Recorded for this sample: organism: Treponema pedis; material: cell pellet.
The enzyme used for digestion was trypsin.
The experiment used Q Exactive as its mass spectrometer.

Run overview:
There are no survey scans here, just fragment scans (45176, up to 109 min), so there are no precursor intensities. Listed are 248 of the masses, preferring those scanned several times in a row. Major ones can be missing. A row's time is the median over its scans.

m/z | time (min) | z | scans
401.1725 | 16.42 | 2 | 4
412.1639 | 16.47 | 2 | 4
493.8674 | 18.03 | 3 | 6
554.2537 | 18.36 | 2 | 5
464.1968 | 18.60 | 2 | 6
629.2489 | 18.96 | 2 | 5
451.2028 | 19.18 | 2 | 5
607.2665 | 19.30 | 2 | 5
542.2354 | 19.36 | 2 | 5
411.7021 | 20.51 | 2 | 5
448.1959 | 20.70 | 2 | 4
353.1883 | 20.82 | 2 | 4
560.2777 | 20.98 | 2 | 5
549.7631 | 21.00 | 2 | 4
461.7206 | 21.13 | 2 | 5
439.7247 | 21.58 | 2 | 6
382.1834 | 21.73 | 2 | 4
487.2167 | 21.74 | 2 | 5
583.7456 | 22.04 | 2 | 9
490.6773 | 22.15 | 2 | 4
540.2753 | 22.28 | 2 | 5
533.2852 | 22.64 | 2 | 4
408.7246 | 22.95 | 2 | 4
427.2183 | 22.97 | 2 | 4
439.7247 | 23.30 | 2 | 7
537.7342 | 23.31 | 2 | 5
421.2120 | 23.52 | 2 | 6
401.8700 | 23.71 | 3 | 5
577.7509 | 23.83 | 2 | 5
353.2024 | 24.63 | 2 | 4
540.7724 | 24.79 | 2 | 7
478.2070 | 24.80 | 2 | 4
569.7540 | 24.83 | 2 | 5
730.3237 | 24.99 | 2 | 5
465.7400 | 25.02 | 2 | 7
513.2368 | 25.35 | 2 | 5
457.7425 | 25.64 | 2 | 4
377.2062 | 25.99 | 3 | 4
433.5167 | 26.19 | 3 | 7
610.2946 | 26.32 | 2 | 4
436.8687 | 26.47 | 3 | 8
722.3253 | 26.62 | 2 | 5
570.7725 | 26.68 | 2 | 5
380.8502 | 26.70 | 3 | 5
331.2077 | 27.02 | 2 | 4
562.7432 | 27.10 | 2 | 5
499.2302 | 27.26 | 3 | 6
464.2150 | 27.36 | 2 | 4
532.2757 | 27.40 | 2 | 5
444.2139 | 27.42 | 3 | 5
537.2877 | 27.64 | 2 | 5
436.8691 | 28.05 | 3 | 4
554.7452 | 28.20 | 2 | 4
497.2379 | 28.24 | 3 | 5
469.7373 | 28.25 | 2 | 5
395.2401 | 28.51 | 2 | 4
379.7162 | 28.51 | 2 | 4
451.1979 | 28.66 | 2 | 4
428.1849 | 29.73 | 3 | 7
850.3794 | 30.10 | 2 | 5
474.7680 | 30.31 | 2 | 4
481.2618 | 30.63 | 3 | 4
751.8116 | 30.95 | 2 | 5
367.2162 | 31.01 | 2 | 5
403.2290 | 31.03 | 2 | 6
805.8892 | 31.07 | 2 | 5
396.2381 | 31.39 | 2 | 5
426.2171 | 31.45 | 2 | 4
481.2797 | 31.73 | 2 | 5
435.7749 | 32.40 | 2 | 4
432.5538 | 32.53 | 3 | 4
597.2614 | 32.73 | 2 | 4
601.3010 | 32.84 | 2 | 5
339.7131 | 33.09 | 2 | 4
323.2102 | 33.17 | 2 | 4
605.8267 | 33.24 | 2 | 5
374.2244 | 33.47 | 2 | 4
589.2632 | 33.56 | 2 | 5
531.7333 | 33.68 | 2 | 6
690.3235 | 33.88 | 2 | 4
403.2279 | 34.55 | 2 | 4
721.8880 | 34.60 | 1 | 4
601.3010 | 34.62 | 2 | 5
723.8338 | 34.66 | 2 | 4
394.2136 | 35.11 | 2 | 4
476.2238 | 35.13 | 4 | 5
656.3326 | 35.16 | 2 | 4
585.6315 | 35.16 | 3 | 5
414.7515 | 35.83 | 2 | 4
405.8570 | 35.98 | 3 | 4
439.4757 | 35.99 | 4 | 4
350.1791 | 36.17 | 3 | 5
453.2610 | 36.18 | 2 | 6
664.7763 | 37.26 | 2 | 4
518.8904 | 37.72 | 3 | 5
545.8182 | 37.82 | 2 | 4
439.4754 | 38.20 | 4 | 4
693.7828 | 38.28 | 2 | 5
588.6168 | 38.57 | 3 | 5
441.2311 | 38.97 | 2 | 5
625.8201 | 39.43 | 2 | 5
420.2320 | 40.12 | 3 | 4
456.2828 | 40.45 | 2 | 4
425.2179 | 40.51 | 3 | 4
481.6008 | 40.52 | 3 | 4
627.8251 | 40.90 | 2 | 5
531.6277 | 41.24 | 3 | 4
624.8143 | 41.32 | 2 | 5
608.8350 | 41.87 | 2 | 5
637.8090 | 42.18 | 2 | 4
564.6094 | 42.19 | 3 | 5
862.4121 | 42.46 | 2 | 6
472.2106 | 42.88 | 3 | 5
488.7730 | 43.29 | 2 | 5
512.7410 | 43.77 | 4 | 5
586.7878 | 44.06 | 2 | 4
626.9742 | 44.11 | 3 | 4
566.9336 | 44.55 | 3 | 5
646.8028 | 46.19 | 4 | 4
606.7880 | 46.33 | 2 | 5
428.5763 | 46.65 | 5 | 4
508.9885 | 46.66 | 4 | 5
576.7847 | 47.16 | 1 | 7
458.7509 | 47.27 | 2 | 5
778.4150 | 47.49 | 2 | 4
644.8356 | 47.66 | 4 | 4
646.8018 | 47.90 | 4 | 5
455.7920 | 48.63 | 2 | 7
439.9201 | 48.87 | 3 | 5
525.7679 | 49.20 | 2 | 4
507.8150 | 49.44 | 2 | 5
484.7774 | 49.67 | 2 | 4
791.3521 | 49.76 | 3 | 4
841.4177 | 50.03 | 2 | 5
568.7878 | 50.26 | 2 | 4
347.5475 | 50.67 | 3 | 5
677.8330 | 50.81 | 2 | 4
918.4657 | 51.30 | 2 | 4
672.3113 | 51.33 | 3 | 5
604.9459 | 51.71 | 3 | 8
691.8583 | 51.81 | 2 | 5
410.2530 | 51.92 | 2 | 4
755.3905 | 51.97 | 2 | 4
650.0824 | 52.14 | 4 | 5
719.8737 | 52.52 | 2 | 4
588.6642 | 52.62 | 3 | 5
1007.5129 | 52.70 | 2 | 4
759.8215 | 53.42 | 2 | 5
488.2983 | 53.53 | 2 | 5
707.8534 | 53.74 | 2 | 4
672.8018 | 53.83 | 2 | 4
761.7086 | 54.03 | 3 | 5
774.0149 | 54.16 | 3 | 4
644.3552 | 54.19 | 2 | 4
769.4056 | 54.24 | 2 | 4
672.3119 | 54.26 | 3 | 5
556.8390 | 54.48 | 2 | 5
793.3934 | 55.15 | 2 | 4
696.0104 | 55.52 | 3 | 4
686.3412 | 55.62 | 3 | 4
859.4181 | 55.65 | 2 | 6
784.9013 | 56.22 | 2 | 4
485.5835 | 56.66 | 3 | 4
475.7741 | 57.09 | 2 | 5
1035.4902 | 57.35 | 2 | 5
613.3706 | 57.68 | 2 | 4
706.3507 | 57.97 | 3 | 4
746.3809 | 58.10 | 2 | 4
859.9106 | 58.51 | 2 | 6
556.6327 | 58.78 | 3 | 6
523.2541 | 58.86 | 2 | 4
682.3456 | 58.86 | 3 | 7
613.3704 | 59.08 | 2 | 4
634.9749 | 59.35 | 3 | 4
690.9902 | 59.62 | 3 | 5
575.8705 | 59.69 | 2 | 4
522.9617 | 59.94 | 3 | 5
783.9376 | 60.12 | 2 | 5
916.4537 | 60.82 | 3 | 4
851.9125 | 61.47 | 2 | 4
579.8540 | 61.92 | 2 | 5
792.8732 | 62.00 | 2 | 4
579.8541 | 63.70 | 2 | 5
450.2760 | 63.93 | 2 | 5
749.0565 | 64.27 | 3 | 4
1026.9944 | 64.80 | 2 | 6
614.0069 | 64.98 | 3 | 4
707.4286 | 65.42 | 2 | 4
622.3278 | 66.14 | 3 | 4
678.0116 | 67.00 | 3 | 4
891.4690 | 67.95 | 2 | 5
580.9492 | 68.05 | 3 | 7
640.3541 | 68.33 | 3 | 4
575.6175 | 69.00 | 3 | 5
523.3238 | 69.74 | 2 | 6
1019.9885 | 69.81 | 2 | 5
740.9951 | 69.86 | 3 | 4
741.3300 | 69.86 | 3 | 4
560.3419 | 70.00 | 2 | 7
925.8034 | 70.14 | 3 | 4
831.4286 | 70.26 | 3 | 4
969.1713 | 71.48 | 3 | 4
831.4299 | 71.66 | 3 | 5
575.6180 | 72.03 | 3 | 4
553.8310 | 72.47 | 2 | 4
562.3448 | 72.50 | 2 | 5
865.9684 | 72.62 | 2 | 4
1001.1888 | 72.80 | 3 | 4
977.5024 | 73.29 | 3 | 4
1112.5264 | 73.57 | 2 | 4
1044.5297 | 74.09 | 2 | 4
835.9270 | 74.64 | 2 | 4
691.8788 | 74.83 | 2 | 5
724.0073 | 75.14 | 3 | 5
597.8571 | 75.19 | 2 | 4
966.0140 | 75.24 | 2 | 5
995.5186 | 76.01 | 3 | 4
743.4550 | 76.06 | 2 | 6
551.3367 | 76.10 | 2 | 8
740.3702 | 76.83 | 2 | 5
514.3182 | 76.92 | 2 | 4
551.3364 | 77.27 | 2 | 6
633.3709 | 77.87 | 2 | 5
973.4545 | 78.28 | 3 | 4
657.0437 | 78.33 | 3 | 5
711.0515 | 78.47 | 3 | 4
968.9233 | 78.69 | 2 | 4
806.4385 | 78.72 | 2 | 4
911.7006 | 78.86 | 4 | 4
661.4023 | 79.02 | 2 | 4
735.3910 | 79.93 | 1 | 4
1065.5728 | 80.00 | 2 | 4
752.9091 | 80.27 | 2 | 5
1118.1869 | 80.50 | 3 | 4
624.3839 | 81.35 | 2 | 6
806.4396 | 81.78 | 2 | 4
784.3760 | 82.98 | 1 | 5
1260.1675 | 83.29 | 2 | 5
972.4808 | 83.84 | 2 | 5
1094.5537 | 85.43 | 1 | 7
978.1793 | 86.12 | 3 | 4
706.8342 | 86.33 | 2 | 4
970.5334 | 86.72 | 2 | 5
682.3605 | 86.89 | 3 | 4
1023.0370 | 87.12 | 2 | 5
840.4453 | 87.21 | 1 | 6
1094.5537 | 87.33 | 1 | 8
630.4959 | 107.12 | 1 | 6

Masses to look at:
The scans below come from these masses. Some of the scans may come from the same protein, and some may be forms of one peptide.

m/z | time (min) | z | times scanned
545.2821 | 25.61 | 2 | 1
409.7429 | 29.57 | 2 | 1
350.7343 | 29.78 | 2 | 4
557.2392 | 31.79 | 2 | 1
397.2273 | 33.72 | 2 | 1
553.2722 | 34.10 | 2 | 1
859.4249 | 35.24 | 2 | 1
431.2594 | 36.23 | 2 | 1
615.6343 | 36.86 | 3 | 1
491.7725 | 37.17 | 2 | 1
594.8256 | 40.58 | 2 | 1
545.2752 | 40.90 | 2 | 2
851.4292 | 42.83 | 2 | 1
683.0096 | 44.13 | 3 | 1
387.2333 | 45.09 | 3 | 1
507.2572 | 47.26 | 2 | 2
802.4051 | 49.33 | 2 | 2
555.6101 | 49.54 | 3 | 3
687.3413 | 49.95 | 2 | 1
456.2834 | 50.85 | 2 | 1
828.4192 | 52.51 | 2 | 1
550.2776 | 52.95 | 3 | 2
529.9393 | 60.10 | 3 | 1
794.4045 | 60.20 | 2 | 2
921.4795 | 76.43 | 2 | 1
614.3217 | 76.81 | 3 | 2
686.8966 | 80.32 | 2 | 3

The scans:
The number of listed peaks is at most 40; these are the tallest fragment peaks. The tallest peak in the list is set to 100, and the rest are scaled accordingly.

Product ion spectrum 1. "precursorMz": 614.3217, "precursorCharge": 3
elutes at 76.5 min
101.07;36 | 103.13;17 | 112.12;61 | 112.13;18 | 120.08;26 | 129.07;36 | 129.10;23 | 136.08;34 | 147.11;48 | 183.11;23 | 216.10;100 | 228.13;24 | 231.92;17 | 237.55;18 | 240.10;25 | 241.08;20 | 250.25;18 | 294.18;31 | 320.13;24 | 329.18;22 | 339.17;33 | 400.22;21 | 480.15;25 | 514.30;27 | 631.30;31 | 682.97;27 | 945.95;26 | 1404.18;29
Ions assigned:
y1 +K	147.11
y2 +F	294.18
y5 +SSY	631.30
b2 +TN	216.10
b3 +L	329.18
b4 +A	400.22
y1-H2O	129.10
imm Q	101.07
imm F	120.08
imm Y	136.08
Interpretation: TNLAQEVVQQVSSYFK
Assignment confidence: fairly high
From: ParA family ATPase (TPE_1033, S6A8B3, Treponema pedis)

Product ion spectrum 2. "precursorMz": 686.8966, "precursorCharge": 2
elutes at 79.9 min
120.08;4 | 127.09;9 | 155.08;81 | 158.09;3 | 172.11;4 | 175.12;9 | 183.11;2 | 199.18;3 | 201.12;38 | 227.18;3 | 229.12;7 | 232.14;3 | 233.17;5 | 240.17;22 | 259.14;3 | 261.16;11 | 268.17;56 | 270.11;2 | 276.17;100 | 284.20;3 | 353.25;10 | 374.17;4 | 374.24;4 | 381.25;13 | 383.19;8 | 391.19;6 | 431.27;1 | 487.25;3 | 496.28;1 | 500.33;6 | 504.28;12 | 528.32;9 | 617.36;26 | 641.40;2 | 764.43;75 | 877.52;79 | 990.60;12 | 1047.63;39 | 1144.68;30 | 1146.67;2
Ions assigned:
y1 +R	175.12
y2 +T	276.17
y3 +D	391.19
y4 +I	504.28
y5 +I	617.36
y6 +F	764.43
y7 +I	877.52
y8 +I	990.60
y9 +G	1047.63
y10 +P	1144.68
b2 +DL	229.12
b4 +PG	383.19
b5 +I	496.28
y1-NH3	158.09
y2-NH3	259.14
y3-NH3	374.17
y4-NH3	487.25
a2	201.12
int PG-CO	127.09
int PG	155.08
int II-CO	199.18
int II	227.18
int IF-CO	233.17
int IF	261.16
int LPG	268.17
int GII	284.20
int IIF	374.24
int LPGI	381.25
int PGIIF	528.32
imm F	120.08
Interpretation: DLPGIIFIIDTR
Assignment confidence: low
Lower-ranked matches: DLPGILFIIDTR (low)
Mass alone cannot separate the I and L versions.
From: Small ribosomal subunit protein uS2 (rpsB, A0AA87TEF1, Treponema medium)

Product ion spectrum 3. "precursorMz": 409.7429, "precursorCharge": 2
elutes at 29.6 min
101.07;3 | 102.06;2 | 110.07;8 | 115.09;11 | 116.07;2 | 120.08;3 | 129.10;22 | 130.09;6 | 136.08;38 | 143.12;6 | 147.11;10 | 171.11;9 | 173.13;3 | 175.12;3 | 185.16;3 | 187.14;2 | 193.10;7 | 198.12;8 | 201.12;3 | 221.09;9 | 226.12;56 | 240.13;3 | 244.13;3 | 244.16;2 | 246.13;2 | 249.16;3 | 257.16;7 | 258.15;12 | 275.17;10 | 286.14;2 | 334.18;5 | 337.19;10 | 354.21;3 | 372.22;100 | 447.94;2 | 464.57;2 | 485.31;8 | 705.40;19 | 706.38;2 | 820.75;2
Ions assigned:
y1 +K	147.11
y2 +Q	275.17
y3 +P	372.22
y4 +L	485.31
y6 +GY	705.40
b2 +IG	171.11
b3 +Y	334.18
y1-H2O	129.10
y1-NH3	130.09
y2-H2O	257.16
y2-NH3	258.15
y3-H2O	354.21
a2	143.12
int GY-CO	193.10
int PQ-CO	198.12
int GY	221.09
int PQ	226.12
imm Q	101.07
imm Y	136.08
Interpretation: IGYLPQK
Assignment confidence: high
From: ABC transporter ATP-binding protein (TPE_0623, S6A831, Treponema pedis)

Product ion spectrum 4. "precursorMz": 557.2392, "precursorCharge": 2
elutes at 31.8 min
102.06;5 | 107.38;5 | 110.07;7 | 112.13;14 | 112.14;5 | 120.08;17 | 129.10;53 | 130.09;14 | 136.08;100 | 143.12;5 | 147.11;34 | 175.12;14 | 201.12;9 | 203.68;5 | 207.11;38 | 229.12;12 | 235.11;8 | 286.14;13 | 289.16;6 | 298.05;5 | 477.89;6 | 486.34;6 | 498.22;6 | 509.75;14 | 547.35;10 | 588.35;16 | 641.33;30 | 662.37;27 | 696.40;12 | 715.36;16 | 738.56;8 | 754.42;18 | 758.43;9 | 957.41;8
Ions assigned: -
Interpretation: not identified

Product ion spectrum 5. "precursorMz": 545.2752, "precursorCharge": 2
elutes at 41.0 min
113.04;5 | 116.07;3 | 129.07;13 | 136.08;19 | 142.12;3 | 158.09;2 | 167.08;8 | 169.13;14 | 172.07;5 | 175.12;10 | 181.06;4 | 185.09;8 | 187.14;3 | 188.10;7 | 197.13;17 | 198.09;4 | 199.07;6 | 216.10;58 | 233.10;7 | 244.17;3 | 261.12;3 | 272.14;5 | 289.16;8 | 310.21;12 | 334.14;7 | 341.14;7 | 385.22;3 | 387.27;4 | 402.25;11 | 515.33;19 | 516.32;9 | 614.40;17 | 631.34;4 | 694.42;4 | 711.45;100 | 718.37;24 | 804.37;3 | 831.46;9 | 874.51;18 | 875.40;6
Ions assigned:
y1 +R	175.12
y6	804.37
y7 +A	875.40
y1-NH3	158.09
b2-H2O	197.13
a2	187.14
imm Y	136.08
Interpretation: LTASYMFTR
Assignment confidence: fairly high
From: Outer membrane protein beta-barrel domain-containing protein (TPE_1439, S6A8J4, Treponema pedis)
Apparently also in the isolation window: EMISDELVR/2 at m/z 546.28, with y3 387.27, y5 631.34, y6 718.37, y7 831.46

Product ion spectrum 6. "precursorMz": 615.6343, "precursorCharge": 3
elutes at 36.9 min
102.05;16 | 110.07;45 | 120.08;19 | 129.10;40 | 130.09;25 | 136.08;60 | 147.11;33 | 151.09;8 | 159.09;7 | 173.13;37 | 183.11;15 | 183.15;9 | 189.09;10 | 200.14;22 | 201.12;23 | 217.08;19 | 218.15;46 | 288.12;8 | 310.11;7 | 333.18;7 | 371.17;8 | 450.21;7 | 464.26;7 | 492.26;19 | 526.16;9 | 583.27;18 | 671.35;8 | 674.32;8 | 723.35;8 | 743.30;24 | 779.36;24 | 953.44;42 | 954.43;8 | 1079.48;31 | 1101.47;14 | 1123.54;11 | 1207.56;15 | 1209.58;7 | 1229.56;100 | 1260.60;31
Ions assigned:
y1 +K	147.11
y2 +A	218.15
y3 +D	333.18
y5 +SY	583.27
y6 +C[Carbamidomethyl]	743.30
y8 +PI	953.44
y10 +GL	1123.54
y11 +H	1260.60
y12^2 +S	674.32
b2 +LS	201.12
b8	779.36
y1-H2O	129.10
y1-NH3	130.09
y2-H2O	200.14
b2-H2O	183.11
a2	173.13
int SE-CO	189.09
int SE	217.08
int SEA	288.12
int PIC[Carbamidomethyl]	371.17
int PSHGL	492.26
int C[Carbamidomethyl]SYD	526.16
imm E	102.05
imm H	110.07
imm Y	136.08
Interpretation: LSEAPSHGLPIC[Carbamidomethyl]SYDAK
Assignment confidence: high
From: ParA family ATPase (TPE_1033, S6A8B3, Treponema pedis)

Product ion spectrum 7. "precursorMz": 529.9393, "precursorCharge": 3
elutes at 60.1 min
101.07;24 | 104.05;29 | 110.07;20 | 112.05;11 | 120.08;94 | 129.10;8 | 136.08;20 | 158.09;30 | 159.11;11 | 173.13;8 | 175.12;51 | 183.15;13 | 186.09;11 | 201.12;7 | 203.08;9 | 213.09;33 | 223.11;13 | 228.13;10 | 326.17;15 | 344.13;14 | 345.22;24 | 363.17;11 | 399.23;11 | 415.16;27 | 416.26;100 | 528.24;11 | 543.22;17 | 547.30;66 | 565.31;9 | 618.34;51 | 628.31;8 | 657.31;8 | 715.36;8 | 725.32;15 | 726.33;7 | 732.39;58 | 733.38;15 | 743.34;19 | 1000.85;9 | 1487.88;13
Ions assigned:
y1 +R	175.12
y3 +GL	345.22
y4 +A	416.26
y5 +M	547.30
y6 +A	618.34
y7 +N	732.39
b3 +LPD	326.17
b5 +MA	528.24
b7 +QS	743.34
y1-NH3	158.09
y4-NH3	399.23
y7-NH3	715.36
a2	183.15
int SL-CO	173.13
int NA	186.09
int SL	201.12
int MA	203.08
int PD	213.09
int LN	228.13
int PDM	344.13
int PDMA	415.16
int PDMAQ	543.22
imm Q	101.07
imm M	104.05
Interpretation: LPDMAQSLNAMAGLR
Assignment confidence: high
From: Outer membrane protein beta-barrel domain-containing protein (TPE_1439, S6A8J4, Treponema pedis)

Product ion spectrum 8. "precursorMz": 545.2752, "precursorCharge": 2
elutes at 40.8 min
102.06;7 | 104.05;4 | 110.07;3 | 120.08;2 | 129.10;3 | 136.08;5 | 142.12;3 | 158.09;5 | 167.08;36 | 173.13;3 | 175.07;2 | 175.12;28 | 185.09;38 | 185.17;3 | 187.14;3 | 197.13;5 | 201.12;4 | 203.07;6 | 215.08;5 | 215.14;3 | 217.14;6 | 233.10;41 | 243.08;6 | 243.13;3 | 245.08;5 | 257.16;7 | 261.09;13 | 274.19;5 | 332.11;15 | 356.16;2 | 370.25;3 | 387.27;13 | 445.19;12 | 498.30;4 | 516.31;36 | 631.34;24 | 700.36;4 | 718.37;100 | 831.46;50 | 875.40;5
Ions assigned:
y1 +R	175.12
y7	875.40
b2 +LT	215.14
y1-NH3	158.09
b2-H2O	197.13
a2	187.14
imm M	104.05
imm F	120.08
imm Y	136.08
Interpretation: LTASYMFTR
Assignment confidence: fairly high
From: Outer membrane protein beta-barrel domain-containing protein (TPE_1439, S6A8J4, Treponema pedis)
Apparently also in the isolation window: EMISDELVR/2 at m/z 546.28, with b2 261.09, y2 274.19, y3 387.27, y4 516.31, y5 631.34, y6 718.37, y7 831.46

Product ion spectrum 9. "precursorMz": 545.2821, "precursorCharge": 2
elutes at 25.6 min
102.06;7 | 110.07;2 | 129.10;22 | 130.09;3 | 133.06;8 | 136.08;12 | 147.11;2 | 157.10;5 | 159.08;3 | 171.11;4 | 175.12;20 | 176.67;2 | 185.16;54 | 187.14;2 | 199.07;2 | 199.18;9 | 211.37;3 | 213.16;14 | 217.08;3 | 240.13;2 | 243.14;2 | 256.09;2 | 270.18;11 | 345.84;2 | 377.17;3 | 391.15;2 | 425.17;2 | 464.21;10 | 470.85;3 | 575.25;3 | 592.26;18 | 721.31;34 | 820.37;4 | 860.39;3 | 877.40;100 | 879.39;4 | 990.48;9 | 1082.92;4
Ions assigned:
y1 +R	175.12
y3 +SD	377.17
y4 +S	464.21
y5 +Q	592.26
y6 +E	721.31
y7 +V	820.37
y8 +G	877.40
y9 +L	990.48
b2 +VL	213.16
b3 +G	270.18
y5-NH3	575.25
y8-NH3	860.39
a2	185.16
int GV-CO	129.10
int GV	157.10
int LG	171.11
imm E	102.06
Interpretation: VLGVEQSSDR
Assignment confidence: high
From: Outer membrane protein beta-barrel domain-containing protein (TPE_1439, S6A8J4, Treponema pedis)

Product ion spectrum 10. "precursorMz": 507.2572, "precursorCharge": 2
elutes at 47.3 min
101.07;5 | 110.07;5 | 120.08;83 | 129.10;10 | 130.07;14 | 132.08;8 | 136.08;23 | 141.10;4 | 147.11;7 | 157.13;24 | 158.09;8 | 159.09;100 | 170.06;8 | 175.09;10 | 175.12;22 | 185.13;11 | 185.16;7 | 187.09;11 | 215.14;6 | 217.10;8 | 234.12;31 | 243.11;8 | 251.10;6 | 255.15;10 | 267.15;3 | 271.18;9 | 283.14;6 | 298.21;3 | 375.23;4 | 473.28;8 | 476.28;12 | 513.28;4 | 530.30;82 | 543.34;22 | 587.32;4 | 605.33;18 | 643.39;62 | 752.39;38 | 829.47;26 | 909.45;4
Ions assigned:
y1 +R	175.12
y3 +LS	375.23
y4 +T	476.28
y5 +E	605.33
y6 +F	752.39
y1-NH3	158.09
y5-H2O	587.32
a2	234.12
imm F	120.08
Interpretation: NFFETLSR
Assignment confidence: high
From: Transcription-repair-coupling factor (mfd, S6A4W2, Treponema pedis)

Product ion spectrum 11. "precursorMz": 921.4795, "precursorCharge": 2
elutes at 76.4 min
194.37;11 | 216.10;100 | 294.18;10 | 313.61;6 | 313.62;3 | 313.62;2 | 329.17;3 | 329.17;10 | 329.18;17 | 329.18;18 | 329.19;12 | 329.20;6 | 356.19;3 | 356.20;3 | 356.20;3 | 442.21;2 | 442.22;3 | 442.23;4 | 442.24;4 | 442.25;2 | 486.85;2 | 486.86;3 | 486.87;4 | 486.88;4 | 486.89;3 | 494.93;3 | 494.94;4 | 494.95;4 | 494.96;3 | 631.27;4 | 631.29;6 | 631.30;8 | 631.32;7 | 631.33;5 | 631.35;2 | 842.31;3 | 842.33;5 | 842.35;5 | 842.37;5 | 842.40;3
Ions assigned: -
Interpretation: unidentified

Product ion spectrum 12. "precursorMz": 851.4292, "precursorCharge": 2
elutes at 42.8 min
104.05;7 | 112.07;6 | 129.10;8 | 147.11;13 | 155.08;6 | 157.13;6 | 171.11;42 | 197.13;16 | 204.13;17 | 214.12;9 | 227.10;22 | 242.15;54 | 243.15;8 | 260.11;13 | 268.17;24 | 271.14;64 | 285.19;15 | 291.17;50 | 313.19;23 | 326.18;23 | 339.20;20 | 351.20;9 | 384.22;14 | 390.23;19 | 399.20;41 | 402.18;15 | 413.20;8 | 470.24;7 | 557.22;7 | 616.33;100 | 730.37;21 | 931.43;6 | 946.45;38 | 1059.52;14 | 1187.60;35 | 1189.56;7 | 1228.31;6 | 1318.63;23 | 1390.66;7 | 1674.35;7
Ions assigned:
y1 +K	147.11
y2 +G	204.13
y3 +S	291.17
y4 +V	390.23
y6 +PE	616.33
y7 +N	730.37
y9 +SE	946.45
y10 +L	1059.52
y12 +GA	1187.60
y13 +M	1318.63
b2 +IG	171.11
b3 +A	242.15
b4 +A	313.19
b5 +A	384.22
y1-H2O	129.10
a4	285.19
int AAA	214.12
int PE	227.10
int AMG	260.11
int GAAA	271.14
int PEVS	413.20
imm M	104.05
Interpretation: IGAAAMGALSENPEVSGK
Assignment confidence: high
From: H+transporting two-sector ATPase subunit C (TPE_1790, S6A8R0, Treponema pedis)

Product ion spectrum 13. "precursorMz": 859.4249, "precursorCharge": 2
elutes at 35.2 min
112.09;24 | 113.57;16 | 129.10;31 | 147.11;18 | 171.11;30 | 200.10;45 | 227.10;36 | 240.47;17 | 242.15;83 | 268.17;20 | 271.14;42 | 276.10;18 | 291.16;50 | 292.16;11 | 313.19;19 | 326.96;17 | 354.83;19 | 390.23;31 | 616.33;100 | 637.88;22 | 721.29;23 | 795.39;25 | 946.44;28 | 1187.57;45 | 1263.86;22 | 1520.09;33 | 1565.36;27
Compared with scan 12, this peptide measures about 15.99 Da heavier. The peaks in common include that scan's b2, b3, b4, y1, y3, y4, y6 and y9.
Ions assigned:
y1 +K	147.11
y3 +SG	291.16
y4 +V	390.23
y6 +PE	616.33
y9 +SEN	946.44
b2 +IG	171.11
b3 +A	242.15
b4 +A	313.19
y1-H2O	129.10
int GAA	200.10
int PE	227.10
int GAAA	271.14
int AM[Oxidation]G	276.10
Interpretation: IGAAAM[Oxidation]GALSENPEVSGK
Assignment confidence: high
From: H+transporting two-sector ATPase subunit C (TPE_1790, S6A8R0, Treponema pedis)

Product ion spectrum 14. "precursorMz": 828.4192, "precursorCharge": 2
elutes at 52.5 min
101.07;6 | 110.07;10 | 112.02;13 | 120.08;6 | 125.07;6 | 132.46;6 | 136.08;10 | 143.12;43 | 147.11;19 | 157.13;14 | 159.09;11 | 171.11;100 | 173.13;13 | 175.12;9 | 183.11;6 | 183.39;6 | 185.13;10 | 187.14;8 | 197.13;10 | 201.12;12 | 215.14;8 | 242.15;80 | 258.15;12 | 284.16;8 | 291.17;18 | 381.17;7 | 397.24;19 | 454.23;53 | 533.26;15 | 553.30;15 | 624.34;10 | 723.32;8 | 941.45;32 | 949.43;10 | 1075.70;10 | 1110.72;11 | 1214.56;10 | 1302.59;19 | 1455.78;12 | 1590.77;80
Ions assigned:
y1 +K	147.11
y3 +GS	291.17
y4 +Y	454.23
y5 +V	553.30
y6 +A	624.34
y9 +SET	941.45
y11 +SW	1214.56
b2 +GL	171.11
b3 +A	242.15
a2	143.12
int LA-CO	157.13
int LS-CO	173.13
int LS-H2O	183.11
int LA	185.13
int LS	201.12
imm Y	136.08
imm W	159.09
Interpretation: GLALSSWSETAVYGSK
Assignment confidence: high
From: Putative glycoside hydrolase family protein (TPE_1743, S5ZNP6, Treponema pedis)

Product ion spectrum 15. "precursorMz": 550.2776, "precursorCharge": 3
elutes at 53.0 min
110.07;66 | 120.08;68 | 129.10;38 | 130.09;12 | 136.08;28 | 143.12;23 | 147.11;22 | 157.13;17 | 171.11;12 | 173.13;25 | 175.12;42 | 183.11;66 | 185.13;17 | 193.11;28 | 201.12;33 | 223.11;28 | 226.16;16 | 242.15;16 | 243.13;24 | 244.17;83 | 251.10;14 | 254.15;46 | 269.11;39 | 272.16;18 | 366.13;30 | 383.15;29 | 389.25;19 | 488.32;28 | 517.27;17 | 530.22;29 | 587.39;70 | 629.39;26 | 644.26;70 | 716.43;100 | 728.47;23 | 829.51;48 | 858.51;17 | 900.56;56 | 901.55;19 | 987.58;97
Ions assigned:
y1 +K	147.11
y2 +P	244.17
b2 +HM	269.11
b4 +GG	383.15
b5 +F	530.22
b6 +N	644.26
y1-H2O	129.10
y1-NH3	130.09
y2-H2O	226.16
int SYD	366.13
imm H	110.07
imm F	120.08
imm Y	136.08
Interpretation: HMGGFNIGLSYDLPK
Assignment confidence: fairly high
From: Outer membrane protein beta-barrel domain-containing protein (TPE_1439, S6A8J4, Treponema pedis)
Apparently also in the isolation window: ISALEVVLTR/2 at m/z 550.84, with y1 175.12, b2 201.12, b3 272.16, y3 389.25, y4 488.32, y5 587.39, y6 716.43, y7 829.51, y8 900.56, y9 987.58

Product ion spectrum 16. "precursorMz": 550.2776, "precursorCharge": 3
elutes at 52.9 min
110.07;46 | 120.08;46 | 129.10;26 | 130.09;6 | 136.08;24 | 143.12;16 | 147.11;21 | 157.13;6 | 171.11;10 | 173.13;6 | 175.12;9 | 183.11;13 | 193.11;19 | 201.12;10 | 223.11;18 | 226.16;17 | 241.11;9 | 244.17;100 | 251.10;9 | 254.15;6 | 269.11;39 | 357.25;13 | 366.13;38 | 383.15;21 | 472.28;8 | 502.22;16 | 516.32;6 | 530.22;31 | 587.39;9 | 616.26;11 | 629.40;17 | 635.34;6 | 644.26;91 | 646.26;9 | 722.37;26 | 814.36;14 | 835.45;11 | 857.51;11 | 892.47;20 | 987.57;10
Same precursor as scan 15 and at about the same time. The peaks in common include scan 15's b2, b4, b5, b6, y1 and y2.
Ions assigned:
y1 +K	147.11
y2 +P	244.17
y3 +L	357.25
y4 +D	472.28
y5 +Y	635.34
y6 +S	722.37
y7 +L	835.45
y8 +G	892.47
b2 +HM	269.11
b4 +GG	383.15
b5 +F	530.22
b6 +N	644.26
b8 +IG	814.36
y1-H2O	129.10
y1-NH3	130.09
y2-H2O	226.16
y9-H2O	987.57
a2	241.11
a5	502.22
a6	616.26
int IG-CO	143.12
int IG	171.11
int LS-CO	173.13
int LS-H2O	183.11
int LS	201.12
int SY-CO	223.11
int SY	251.10
int SYD	366.13
imm H	110.07
imm F	120.08
imm Y	136.08
Interpretation: HMGGFNIGLSYDLPK
Assignment confidence: high
From: Outer membrane protein beta-barrel domain-containing protein (TPE_1439, S6A8J4, Treponema pedis)

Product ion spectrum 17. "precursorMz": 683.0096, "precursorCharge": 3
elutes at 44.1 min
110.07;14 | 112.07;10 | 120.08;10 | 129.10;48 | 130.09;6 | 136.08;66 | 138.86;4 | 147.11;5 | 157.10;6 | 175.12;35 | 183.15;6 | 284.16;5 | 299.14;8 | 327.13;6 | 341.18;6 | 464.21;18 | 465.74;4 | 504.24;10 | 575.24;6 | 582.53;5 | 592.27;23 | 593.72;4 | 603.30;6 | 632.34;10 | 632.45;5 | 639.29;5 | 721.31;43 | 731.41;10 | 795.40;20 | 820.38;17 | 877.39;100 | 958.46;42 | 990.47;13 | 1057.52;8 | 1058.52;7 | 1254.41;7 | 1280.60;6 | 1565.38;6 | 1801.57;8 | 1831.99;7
Compared with scan 9, the neutral mass is about 957.46 Da heavier. Shared peaks include scan 9's y1, y4, y5, y6, y7, y8 and y9.
Ions assigned:
y1 +R	175.12
y4 +SSD	464.21
y5 +Q	592.27
y6 +E	721.31
y7 +V	820.38
y8 +G	877.39
y9 +L	990.47
b2 +YY	327.13
b7	795.40
b8 +Y	958.46
b9 +V	1057.52
y5-NH3	575.24
a2	299.14
int GV-CO	129.10
int GV	157.10
int PVS	284.16
int PVSG	341.18
int PVSGY	504.24
imm Y	136.08
Interpretation: YYKPVSGYVLGVEQSSDR
Assignment confidence: high
From: Outer membrane protein beta-barrel domain-containing protein (TPE_1439, S6A8J4, Treponema pedis)

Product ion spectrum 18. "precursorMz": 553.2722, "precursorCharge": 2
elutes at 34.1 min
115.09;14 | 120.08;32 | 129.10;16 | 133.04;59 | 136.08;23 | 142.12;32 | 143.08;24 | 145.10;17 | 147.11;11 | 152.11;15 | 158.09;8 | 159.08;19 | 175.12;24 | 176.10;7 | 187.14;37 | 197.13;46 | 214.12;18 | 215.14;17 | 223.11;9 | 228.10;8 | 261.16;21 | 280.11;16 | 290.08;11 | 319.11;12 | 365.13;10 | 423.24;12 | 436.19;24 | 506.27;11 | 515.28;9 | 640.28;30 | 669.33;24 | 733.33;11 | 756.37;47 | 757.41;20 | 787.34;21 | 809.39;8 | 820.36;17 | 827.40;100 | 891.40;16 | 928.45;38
Relative to scan 5, the neutral mass is about 15.99 Da heavier. The peaks in common include scan 5's y1. Moved by the same mass: that scan's y6 to 820.36, y7 to 891.40.
Ions assigned:
y1 +R	175.12
y3 +FT	423.24
y5 +YM[Oxidation]	733.33
y6 +S	820.36
y7 +A	891.40
b2 +LT	215.14
y1-NH3	158.09
y4-CH4SO	506.27
y5-CH4SO	669.33
y6-CH4SO	756.37
y7-CH4SO	827.40
y8-CH4SO	928.45
b2-H2O	197.13
a2	187.14
imm F	120.08
imm Y	136.08
Interpretation: LTASYM[Oxidation]FTR
Assignment confidence: high
From: Outer membrane protein beta-barrel domain-containing protein (TPE_1439, S6A8J4, Treponema pedis)
Apparently also in the isolation window: TGC[Carbamidomethyl]FGFC[Carbamidomethyl]EK/2 at m/z 553.23, with y1 147.11, b2 159.08, b3 319.11, y3 436.19, y5 640.28, y6 787.34

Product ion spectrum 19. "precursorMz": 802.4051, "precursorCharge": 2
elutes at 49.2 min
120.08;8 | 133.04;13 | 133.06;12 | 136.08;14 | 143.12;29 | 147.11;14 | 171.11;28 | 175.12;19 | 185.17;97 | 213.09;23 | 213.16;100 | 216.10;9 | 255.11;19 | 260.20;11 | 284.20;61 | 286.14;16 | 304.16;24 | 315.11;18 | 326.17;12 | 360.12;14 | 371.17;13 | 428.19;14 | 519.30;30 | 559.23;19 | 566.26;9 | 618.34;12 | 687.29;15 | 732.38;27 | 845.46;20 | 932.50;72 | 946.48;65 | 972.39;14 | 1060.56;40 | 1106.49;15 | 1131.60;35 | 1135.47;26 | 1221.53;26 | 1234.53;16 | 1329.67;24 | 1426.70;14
Relative to scan 7, this peptide measures about 16.00 Da heavier. Shared peaks include scan 7's b3, y1, y6 and y7.
Ions assigned:
y1 +R	175.12
y6	618.34
y7 +N	732.38
y8 +L	845.46
y9 +S	932.50
y10 +Q	1060.56
y11 +A	1131.60
b3 +LPD	326.17
int PDM[Oxidation]	360.12
Interpretation: LPDM[Oxidation]AQSLNAMAGLR
Assignment confidence: high
From: Outer membrane protein beta-barrel domain-containing protein (TPE_1439, S6A8J4, Treponema pedis)
Apparently also in the isolation window: IVAVDC[Carbamidomethyl]PGC[Carbamidomethyl]IMQIK/2 at m/z 802.40, with y1 147.11, b2 213.16, y2 260.20, b3 284.20, y4 519.30, y8 946.48, y10 1221.53

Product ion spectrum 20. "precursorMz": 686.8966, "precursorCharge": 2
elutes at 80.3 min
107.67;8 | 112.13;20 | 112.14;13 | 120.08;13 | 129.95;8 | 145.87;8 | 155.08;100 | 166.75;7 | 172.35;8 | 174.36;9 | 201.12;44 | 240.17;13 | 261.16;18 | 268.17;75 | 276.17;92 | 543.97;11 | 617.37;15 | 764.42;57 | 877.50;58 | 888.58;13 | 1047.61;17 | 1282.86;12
Ions assigned:
y2 +TR	276.17
y6	764.42
y7 +I	877.50
y9 +GI	1047.61
a2	201.12
imm F	120.08
Interpretation: DLPGIIFIIDTR
Assignment confidence: low
Lower-ranked matches: DLPGILFIIDTR (low)
Mass alone cannot separate the I and L versions.
From: Small ribosomal subunit protein uS2 (rpsB, A0AA87TEF1, Treponema medium)

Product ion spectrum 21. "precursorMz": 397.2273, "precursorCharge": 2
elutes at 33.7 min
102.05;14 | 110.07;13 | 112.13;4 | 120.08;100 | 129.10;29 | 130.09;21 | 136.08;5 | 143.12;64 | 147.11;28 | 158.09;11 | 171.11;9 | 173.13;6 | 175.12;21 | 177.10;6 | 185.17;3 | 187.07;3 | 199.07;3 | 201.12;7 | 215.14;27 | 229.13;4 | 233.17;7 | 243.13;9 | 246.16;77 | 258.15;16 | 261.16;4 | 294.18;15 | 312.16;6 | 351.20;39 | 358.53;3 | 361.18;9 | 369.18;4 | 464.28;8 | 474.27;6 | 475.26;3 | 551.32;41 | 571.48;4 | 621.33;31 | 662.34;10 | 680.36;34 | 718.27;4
Ions assigned:
y1 +K	147.11
y2 +F	294.18
y3 +G	351.20
y4 +L	464.28
y5 +S	551.32
y6 +E	680.36
b2 +IE	243.13
y1-H2O	129.10
y1-NH3	130.09
y6-H2O	662.34
b3-H2O	312.16
a2	215.14
int LG-CO	143.12
int LG	171.11
int SL-CO	173.13
int SL	201.12
int SLG	258.15
imm E	102.05
imm F	120.08
Interpretation: IESLGFK
Assignment confidence: high
From: ABC transporter ATP-binding protein (TPE_0623, S6A831, Treponema pedis)

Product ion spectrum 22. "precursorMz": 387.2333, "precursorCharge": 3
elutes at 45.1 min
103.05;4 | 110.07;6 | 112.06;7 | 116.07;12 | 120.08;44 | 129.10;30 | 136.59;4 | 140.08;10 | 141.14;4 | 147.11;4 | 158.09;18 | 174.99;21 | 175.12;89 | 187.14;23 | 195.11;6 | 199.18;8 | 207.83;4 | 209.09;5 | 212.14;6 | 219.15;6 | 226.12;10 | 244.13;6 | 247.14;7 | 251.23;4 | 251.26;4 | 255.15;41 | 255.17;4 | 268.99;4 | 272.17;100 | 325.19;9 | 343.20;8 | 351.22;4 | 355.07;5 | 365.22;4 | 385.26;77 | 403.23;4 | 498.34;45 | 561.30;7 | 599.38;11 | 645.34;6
Ions assigned:
y1 +R	175.12
y2 +P	272.17
y2^2	136.59
y3 +I	385.26
y4 +I	498.34
y5 +T	599.38
b2 +DK	244.13
b3 +V	343.20
b5 +FA	561.30
y1-NH3	158.09
y2-NH3	255.15
b2-H2O	226.12
b3-H2O	325.19
int VF-CO	219.15
int VF	247.14
imm F	120.08
Interpretation: DKVFATIIPR
Assignment confidence: high
From: ParA family ATPase (TPE_1033, S6A8B3, Treponema pedis)

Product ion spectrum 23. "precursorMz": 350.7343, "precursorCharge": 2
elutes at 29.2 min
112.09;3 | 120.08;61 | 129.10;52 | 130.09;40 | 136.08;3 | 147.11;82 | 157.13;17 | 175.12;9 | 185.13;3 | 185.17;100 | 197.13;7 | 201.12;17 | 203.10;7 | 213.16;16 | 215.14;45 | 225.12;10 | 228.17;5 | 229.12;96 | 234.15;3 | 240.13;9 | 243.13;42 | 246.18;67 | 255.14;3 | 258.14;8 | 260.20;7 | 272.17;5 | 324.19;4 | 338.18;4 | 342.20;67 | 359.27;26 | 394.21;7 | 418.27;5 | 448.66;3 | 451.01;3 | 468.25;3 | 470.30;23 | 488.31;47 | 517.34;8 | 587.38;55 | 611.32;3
Ions assigned: -
Interpretation: not identified

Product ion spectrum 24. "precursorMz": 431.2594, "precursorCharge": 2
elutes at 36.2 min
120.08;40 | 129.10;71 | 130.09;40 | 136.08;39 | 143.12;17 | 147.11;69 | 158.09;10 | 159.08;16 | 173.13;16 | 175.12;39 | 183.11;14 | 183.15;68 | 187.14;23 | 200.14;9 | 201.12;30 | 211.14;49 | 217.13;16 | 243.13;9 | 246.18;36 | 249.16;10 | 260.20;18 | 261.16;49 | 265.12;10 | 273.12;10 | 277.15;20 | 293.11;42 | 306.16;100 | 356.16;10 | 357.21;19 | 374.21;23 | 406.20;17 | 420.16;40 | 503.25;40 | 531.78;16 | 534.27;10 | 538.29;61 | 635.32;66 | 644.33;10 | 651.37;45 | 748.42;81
Ions assigned:
y1 +K	147.11
y2 +V	246.18
y4 +YE	538.29
y5 +L	651.37
y6 +P	748.42
b2 +IP	211.14
y1-H2O	129.10
y1-NH3	130.09
y3-H2O	357.21
a2	183.15
int PLY	374.21
int LYE	406.20
int PLYE	503.25
imm Y	136.08
Interpretation: IPLYEVK
Assignment confidence: high
From: PIN domain-containing protein (HMPREF9195_01040, A0AA87NN09, Treponema medium)

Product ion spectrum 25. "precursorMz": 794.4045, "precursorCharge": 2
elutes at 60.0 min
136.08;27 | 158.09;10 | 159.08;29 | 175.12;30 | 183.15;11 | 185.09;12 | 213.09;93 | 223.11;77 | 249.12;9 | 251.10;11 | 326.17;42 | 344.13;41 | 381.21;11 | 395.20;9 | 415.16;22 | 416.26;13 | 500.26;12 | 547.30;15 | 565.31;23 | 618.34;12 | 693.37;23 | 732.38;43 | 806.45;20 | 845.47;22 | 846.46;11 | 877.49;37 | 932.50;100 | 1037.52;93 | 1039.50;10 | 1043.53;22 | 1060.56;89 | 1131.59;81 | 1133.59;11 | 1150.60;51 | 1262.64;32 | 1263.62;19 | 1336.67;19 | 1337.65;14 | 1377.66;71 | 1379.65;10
Same neutral mass as scan 7, at another charge and at about the same time. Recurring here: that scan's b3, y1, y4, y5, y6 and y7.
Ions assigned:
y1 +R	175.12
y4 +AGL	416.26
y5 +M	547.30
y6 +A	618.34
y7 +N	732.38
y8 +L	845.47
y9 +S	932.50
y10 +Q	1060.56
y11 +A	1131.59
y12 +M	1262.64
y13 +D	1377.66
b3 +LPD	326.17
y1-NH3	158.09
y10-NH3	1043.53
a2	183.15
int PD-CO	185.09
int PD	213.09
int PDM	344.13
int PDMA	415.16
Interpretation: LPDMAQSLNAMAGLR
Assignment confidence: high
From: Outer membrane protein beta-barrel domain-containing protein (TPE_1439, S6A8J4, Treponema pedis)

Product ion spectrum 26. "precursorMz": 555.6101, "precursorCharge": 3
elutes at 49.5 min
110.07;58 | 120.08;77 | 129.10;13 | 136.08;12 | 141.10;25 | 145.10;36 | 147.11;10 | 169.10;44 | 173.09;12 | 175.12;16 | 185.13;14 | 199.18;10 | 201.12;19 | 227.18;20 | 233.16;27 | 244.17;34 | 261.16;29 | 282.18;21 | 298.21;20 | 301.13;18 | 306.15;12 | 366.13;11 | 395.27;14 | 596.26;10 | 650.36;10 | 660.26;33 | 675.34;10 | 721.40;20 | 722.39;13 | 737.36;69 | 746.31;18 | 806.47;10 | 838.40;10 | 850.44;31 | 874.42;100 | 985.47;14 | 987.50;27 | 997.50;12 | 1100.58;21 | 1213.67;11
Against scan 15, this peptide measures about 16.00 Da heavier. Shared peaks include that scan's y1 and y2. Shifted by that mass: scan 15's b6 to 660.26.
Ions assigned:
y1 +K	147.11
y2 +P	244.17
b6	660.26
y1-H2O	129.10
b6-CH4SO	596.26
int SYD	366.13
imm H	110.07
imm F	120.08
imm Y	136.08
Interpretation: HM[Oxidation]GGFNIGLSYDLPK
Assignment confidence: low
From: Outer membrane protein beta-barrel domain-containing protein (TPE_1439, S6A8J4, Treponema pedis), if the peptide is right
Apparently also in the isolation window: TAPAILLIHGYTGSPR/3 at m/z 556.32, with b2 173.09, y1 175.12, y7 737.36, y8 874.42, y9 987.50, y10 1100.58, y11 1213.67

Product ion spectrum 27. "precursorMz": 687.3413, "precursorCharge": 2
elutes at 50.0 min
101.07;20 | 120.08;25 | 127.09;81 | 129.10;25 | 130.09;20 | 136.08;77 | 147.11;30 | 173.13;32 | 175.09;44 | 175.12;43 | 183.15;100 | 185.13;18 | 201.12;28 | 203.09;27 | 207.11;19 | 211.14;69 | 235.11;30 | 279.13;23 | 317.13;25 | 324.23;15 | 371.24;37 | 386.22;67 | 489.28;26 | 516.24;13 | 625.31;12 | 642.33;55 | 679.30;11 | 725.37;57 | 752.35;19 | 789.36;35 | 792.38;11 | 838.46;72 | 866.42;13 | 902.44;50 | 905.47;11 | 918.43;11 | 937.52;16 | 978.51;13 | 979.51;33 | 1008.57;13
Ions assigned:
y1 +R	175.12
y4 +PED	516.24
y5 +Y	679.30
y6 +L	792.38
y7 +L	905.47
b2 +AY	235.11
a2	207.11
imm Y	136.08
Interpretation: AYAYLLYPEDR
Assignment confidence: fairly high
From: Transcription-repair-coupling factor (mfd, S6A4W2, Treponema pedis)

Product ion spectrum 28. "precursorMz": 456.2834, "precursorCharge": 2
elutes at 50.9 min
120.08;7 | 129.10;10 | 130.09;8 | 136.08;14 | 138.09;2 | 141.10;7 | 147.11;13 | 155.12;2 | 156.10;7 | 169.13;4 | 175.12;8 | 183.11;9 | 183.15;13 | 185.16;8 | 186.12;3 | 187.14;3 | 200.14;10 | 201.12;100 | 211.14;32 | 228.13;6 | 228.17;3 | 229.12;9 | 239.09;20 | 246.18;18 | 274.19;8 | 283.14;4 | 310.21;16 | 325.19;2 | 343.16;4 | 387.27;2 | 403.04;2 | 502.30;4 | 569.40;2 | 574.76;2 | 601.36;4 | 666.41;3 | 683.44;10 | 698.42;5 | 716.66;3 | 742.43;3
Ions assigned:
y1 +K	147.11
y2 +V	246.18
y5 +IPL	569.40
y6 +N	683.44
b2 +DL	229.12
b3 +N	343.16
y1-H2O	129.10
y1-NH3	130.09
y2-H2O	228.17
y6-NH3	666.41
a2	201.12
int IP-CO	183.15
int LN-CO	200.14
int IP	211.14
int LN	228.13
int PLV	310.21
int NIP	325.19
Interpretation: DLNIPLVK
Assignment confidence: fairly high
From: Putative glycoside hydrolase family protein (TPE_1743, S5ZNP6, Treponema pedis)

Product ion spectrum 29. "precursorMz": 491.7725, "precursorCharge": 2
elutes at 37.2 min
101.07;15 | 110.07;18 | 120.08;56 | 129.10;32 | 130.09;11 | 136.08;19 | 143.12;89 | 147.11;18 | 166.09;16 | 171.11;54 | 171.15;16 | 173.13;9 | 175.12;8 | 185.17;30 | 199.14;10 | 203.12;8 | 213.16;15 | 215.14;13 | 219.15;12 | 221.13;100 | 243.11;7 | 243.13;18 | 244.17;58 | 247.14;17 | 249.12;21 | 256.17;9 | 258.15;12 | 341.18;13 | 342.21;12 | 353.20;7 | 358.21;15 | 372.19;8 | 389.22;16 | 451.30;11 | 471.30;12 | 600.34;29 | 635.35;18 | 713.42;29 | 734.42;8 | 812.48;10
Ions assigned:
y1 +K	147.11
y3 +NQ	389.22
y5 +FV	635.35
y6 +V	734.42
b2 +TF	249.12
y1-H2O	129.10
y1-NH3	130.09
y2-NH3	258.15
y3-NH3	372.19
a2	221.13
imm Q	101.07
imm F	120.08
Interpretation: TFVFVNQK
Assignment confidence: high
From: ParA family ATPase (TPE_1033, S6A8B3, Treponema pedis)
Apparently also in the isolation window: AVVIELNPK/2 at m/z 491.80, with b2 171.11, y2 244.17, y3 358.21, y4 471.30, y5 600.34, y6 713.42

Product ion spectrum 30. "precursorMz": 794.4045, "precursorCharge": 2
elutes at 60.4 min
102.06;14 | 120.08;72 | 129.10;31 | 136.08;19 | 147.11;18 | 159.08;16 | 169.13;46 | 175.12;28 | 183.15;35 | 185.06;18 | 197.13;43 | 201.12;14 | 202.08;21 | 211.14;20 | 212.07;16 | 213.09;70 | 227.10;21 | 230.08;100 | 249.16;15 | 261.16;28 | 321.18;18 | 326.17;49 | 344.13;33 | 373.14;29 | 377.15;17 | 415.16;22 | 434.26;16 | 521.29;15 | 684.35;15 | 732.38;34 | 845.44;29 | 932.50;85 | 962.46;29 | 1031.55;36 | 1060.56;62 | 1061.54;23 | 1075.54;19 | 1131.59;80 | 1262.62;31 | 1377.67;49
Same precursor as scan 25 and at about the same time. Recurring here: that scan's b3, y1, y7, y9, y10, y11, y12 and y13.
Ions assigned:
y1 +R	175.12
y7	732.38
y9 +SL	932.50
y10 +Q	1060.56
y11 +A	1131.59
y12 +M	1262.62
y13 +D	1377.67
b2 +LP	211.14
b3 +D	326.17
a2	183.15
int PDM	344.13
int PDMA	415.16
Interpretation: LPDMAQSLNAMAGLR
Assignment confidence: high
From: Outer membrane protein beta-barrel domain-containing protein (TPE_1439, S6A8J4, Treponema pedis)

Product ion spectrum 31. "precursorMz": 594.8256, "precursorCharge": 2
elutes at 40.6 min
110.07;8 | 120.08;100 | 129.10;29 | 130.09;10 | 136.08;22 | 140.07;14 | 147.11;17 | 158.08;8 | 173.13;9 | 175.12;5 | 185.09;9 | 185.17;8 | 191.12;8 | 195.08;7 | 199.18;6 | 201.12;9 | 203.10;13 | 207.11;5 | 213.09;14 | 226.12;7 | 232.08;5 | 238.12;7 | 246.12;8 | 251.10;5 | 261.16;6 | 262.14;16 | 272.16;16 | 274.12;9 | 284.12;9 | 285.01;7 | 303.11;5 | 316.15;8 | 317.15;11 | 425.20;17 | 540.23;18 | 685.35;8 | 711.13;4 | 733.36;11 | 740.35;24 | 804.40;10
Ions assigned:
y1 +K	147.11
y2 +N	261.16
y6	733.36
y7 +A	804.40
b3 +TGL	272.16
y1-H2O	129.10
y1-NH3	130.09
Interpretation: TGLLAAC[Carbamidomethyl]LQNK
Assignment confidence: fairly high
From: Uncharacterized protein (TPE_0622, S5ZYI7, Treponema pedis)

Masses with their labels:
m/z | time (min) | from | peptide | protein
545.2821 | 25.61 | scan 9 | VLGVEQSSDR | Outer membrane protein beta-barrel domain-containing protein (S6A8J4)
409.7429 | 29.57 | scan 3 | IGYLPQK | ABC transporter ATP-binding protein (S6A831)
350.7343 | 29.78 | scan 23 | unlabelled | -
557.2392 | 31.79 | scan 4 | unlabelled | -
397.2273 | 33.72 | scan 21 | IESLGFK | ABC transporter ATP-binding protein (S6A831)
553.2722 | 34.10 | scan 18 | LTASYM[Oxidation]FTR | Outer membrane protein beta-barrel domain-containing protein (S6A8J4)
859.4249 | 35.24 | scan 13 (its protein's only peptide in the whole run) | IGAAAM[Oxidation]GALSENPEVSGK | H+transporting two-sector ATPase subunit C (S6A8R0) (rests on one peptide)
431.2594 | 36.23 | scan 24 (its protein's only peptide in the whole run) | IPLYEVK | PIN domain-containing protein (A0AA87NN09) (rests on one peptide)
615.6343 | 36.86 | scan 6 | LSEAPSHGLPIC[Carbamidomethyl]SYDAK | ParA family ATPase (S6A8B3)
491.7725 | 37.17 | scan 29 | TFVFVNQK | ParA family ATPase (S6A8B3)
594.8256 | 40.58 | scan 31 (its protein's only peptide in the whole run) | TGLLAAC[Carbamidomethyl]LQNK | Uncharacterized protein (S5ZYI7) (rests on one peptide)
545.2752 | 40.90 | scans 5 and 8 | LTASYMFTR | Outer membrane protein beta-barrel domain-containing protein (S6A8J4)
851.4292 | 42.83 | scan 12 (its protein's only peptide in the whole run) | IGAAAMGALSENPEVSGK | H+transporting two-sector ATPase subunit C (S6A8R0) (rests on one peptide)
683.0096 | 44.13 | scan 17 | YYKPVSGYVLGVEQSSDR | Outer membrane protein beta-barrel domain-containing protein (S6A8J4)
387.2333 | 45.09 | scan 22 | DKVFATIIPR | ParA family ATPase (S6A8B3)
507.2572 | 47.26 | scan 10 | NFFETLSR | mfd
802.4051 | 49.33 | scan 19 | LPDM[Oxidation]AQSLNAMAGLR | Outer membrane protein beta-barrel domain-containing protein (S6A8J4)
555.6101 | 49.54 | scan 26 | HM[Oxidation]GGFNIGLSYDLPK (uncertain) | Outer membrane protein beta-barrel domain-containing protein (S6A8J4), if the peptide is right
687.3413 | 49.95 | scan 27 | AYAYLLYPEDR | mfd
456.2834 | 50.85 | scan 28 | DLNIPLVK | Putative glycoside hydrolase family protein (S5ZNP6)
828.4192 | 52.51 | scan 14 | GLALSSWSETAVYGSK | Putative glycoside hydrolase family protein (S5ZNP6)
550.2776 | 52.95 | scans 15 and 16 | HMGGFNIGLSYDLPK | Outer membrane protein beta-barrel domain-containing protein (S6A8J4)
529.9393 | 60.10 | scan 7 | LPDMAQSLNAMAGLR | Outer membrane protein beta-barrel domain-containing protein (S6A8J4)
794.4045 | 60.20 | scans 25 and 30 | LPDMAQSLNAMAGLR | Outer membrane protein beta-barrel domain-containing protein (S6A8J4)
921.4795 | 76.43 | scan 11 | unlabelled | -
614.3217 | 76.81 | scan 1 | TNLAQEVVQQVSSYFK | ParA family ATPase (S6A8B3)
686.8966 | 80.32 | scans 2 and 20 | DLPGIIFIIDTR (I or L uncertain) | rpsB

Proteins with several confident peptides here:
- Scans 1, 6, 22 and 29: 4 peptides of ParA family ATPase (TPE_1033, S6A8B3, Treponema pedis). These scans cover residues 4-11, 188-213 and 217-233 of its 251 residues.
- Scans 3 and 21: 2 peptides of ABC transporter ATP-binding protein (TPE_0623, S6A831, Treponema pedis). These scans cover residues 4-10 and 67-73 of its 226 residues.
- Scans 5, 7, 8, 9, 15, 16, 17, 18, 19, 25 and 30: 5 peptides of Outer membrane protein beta-barrel domain-containing protein (TPE_1439, S6A8J4, Treponema pedis). These scans cover residues 60-74, 146-154 and 166-198 of its 201 residues. Scan 26 may belong here too.
- Scans 10 and 27: 2 peptides of Transcription-repair-coupling factor (mfd, S6A4W2, Treponema pedis). These scans cover residues 329-336 and 938-948 of its 1168 residues.
- Scans 14 and 28: 2 peptides of Putative glycoside hydrolase family protein (TPE_1743, S5ZNP6, Treponema pedis). These scans cover residues 373-380 and 416-431 of its 579 residues.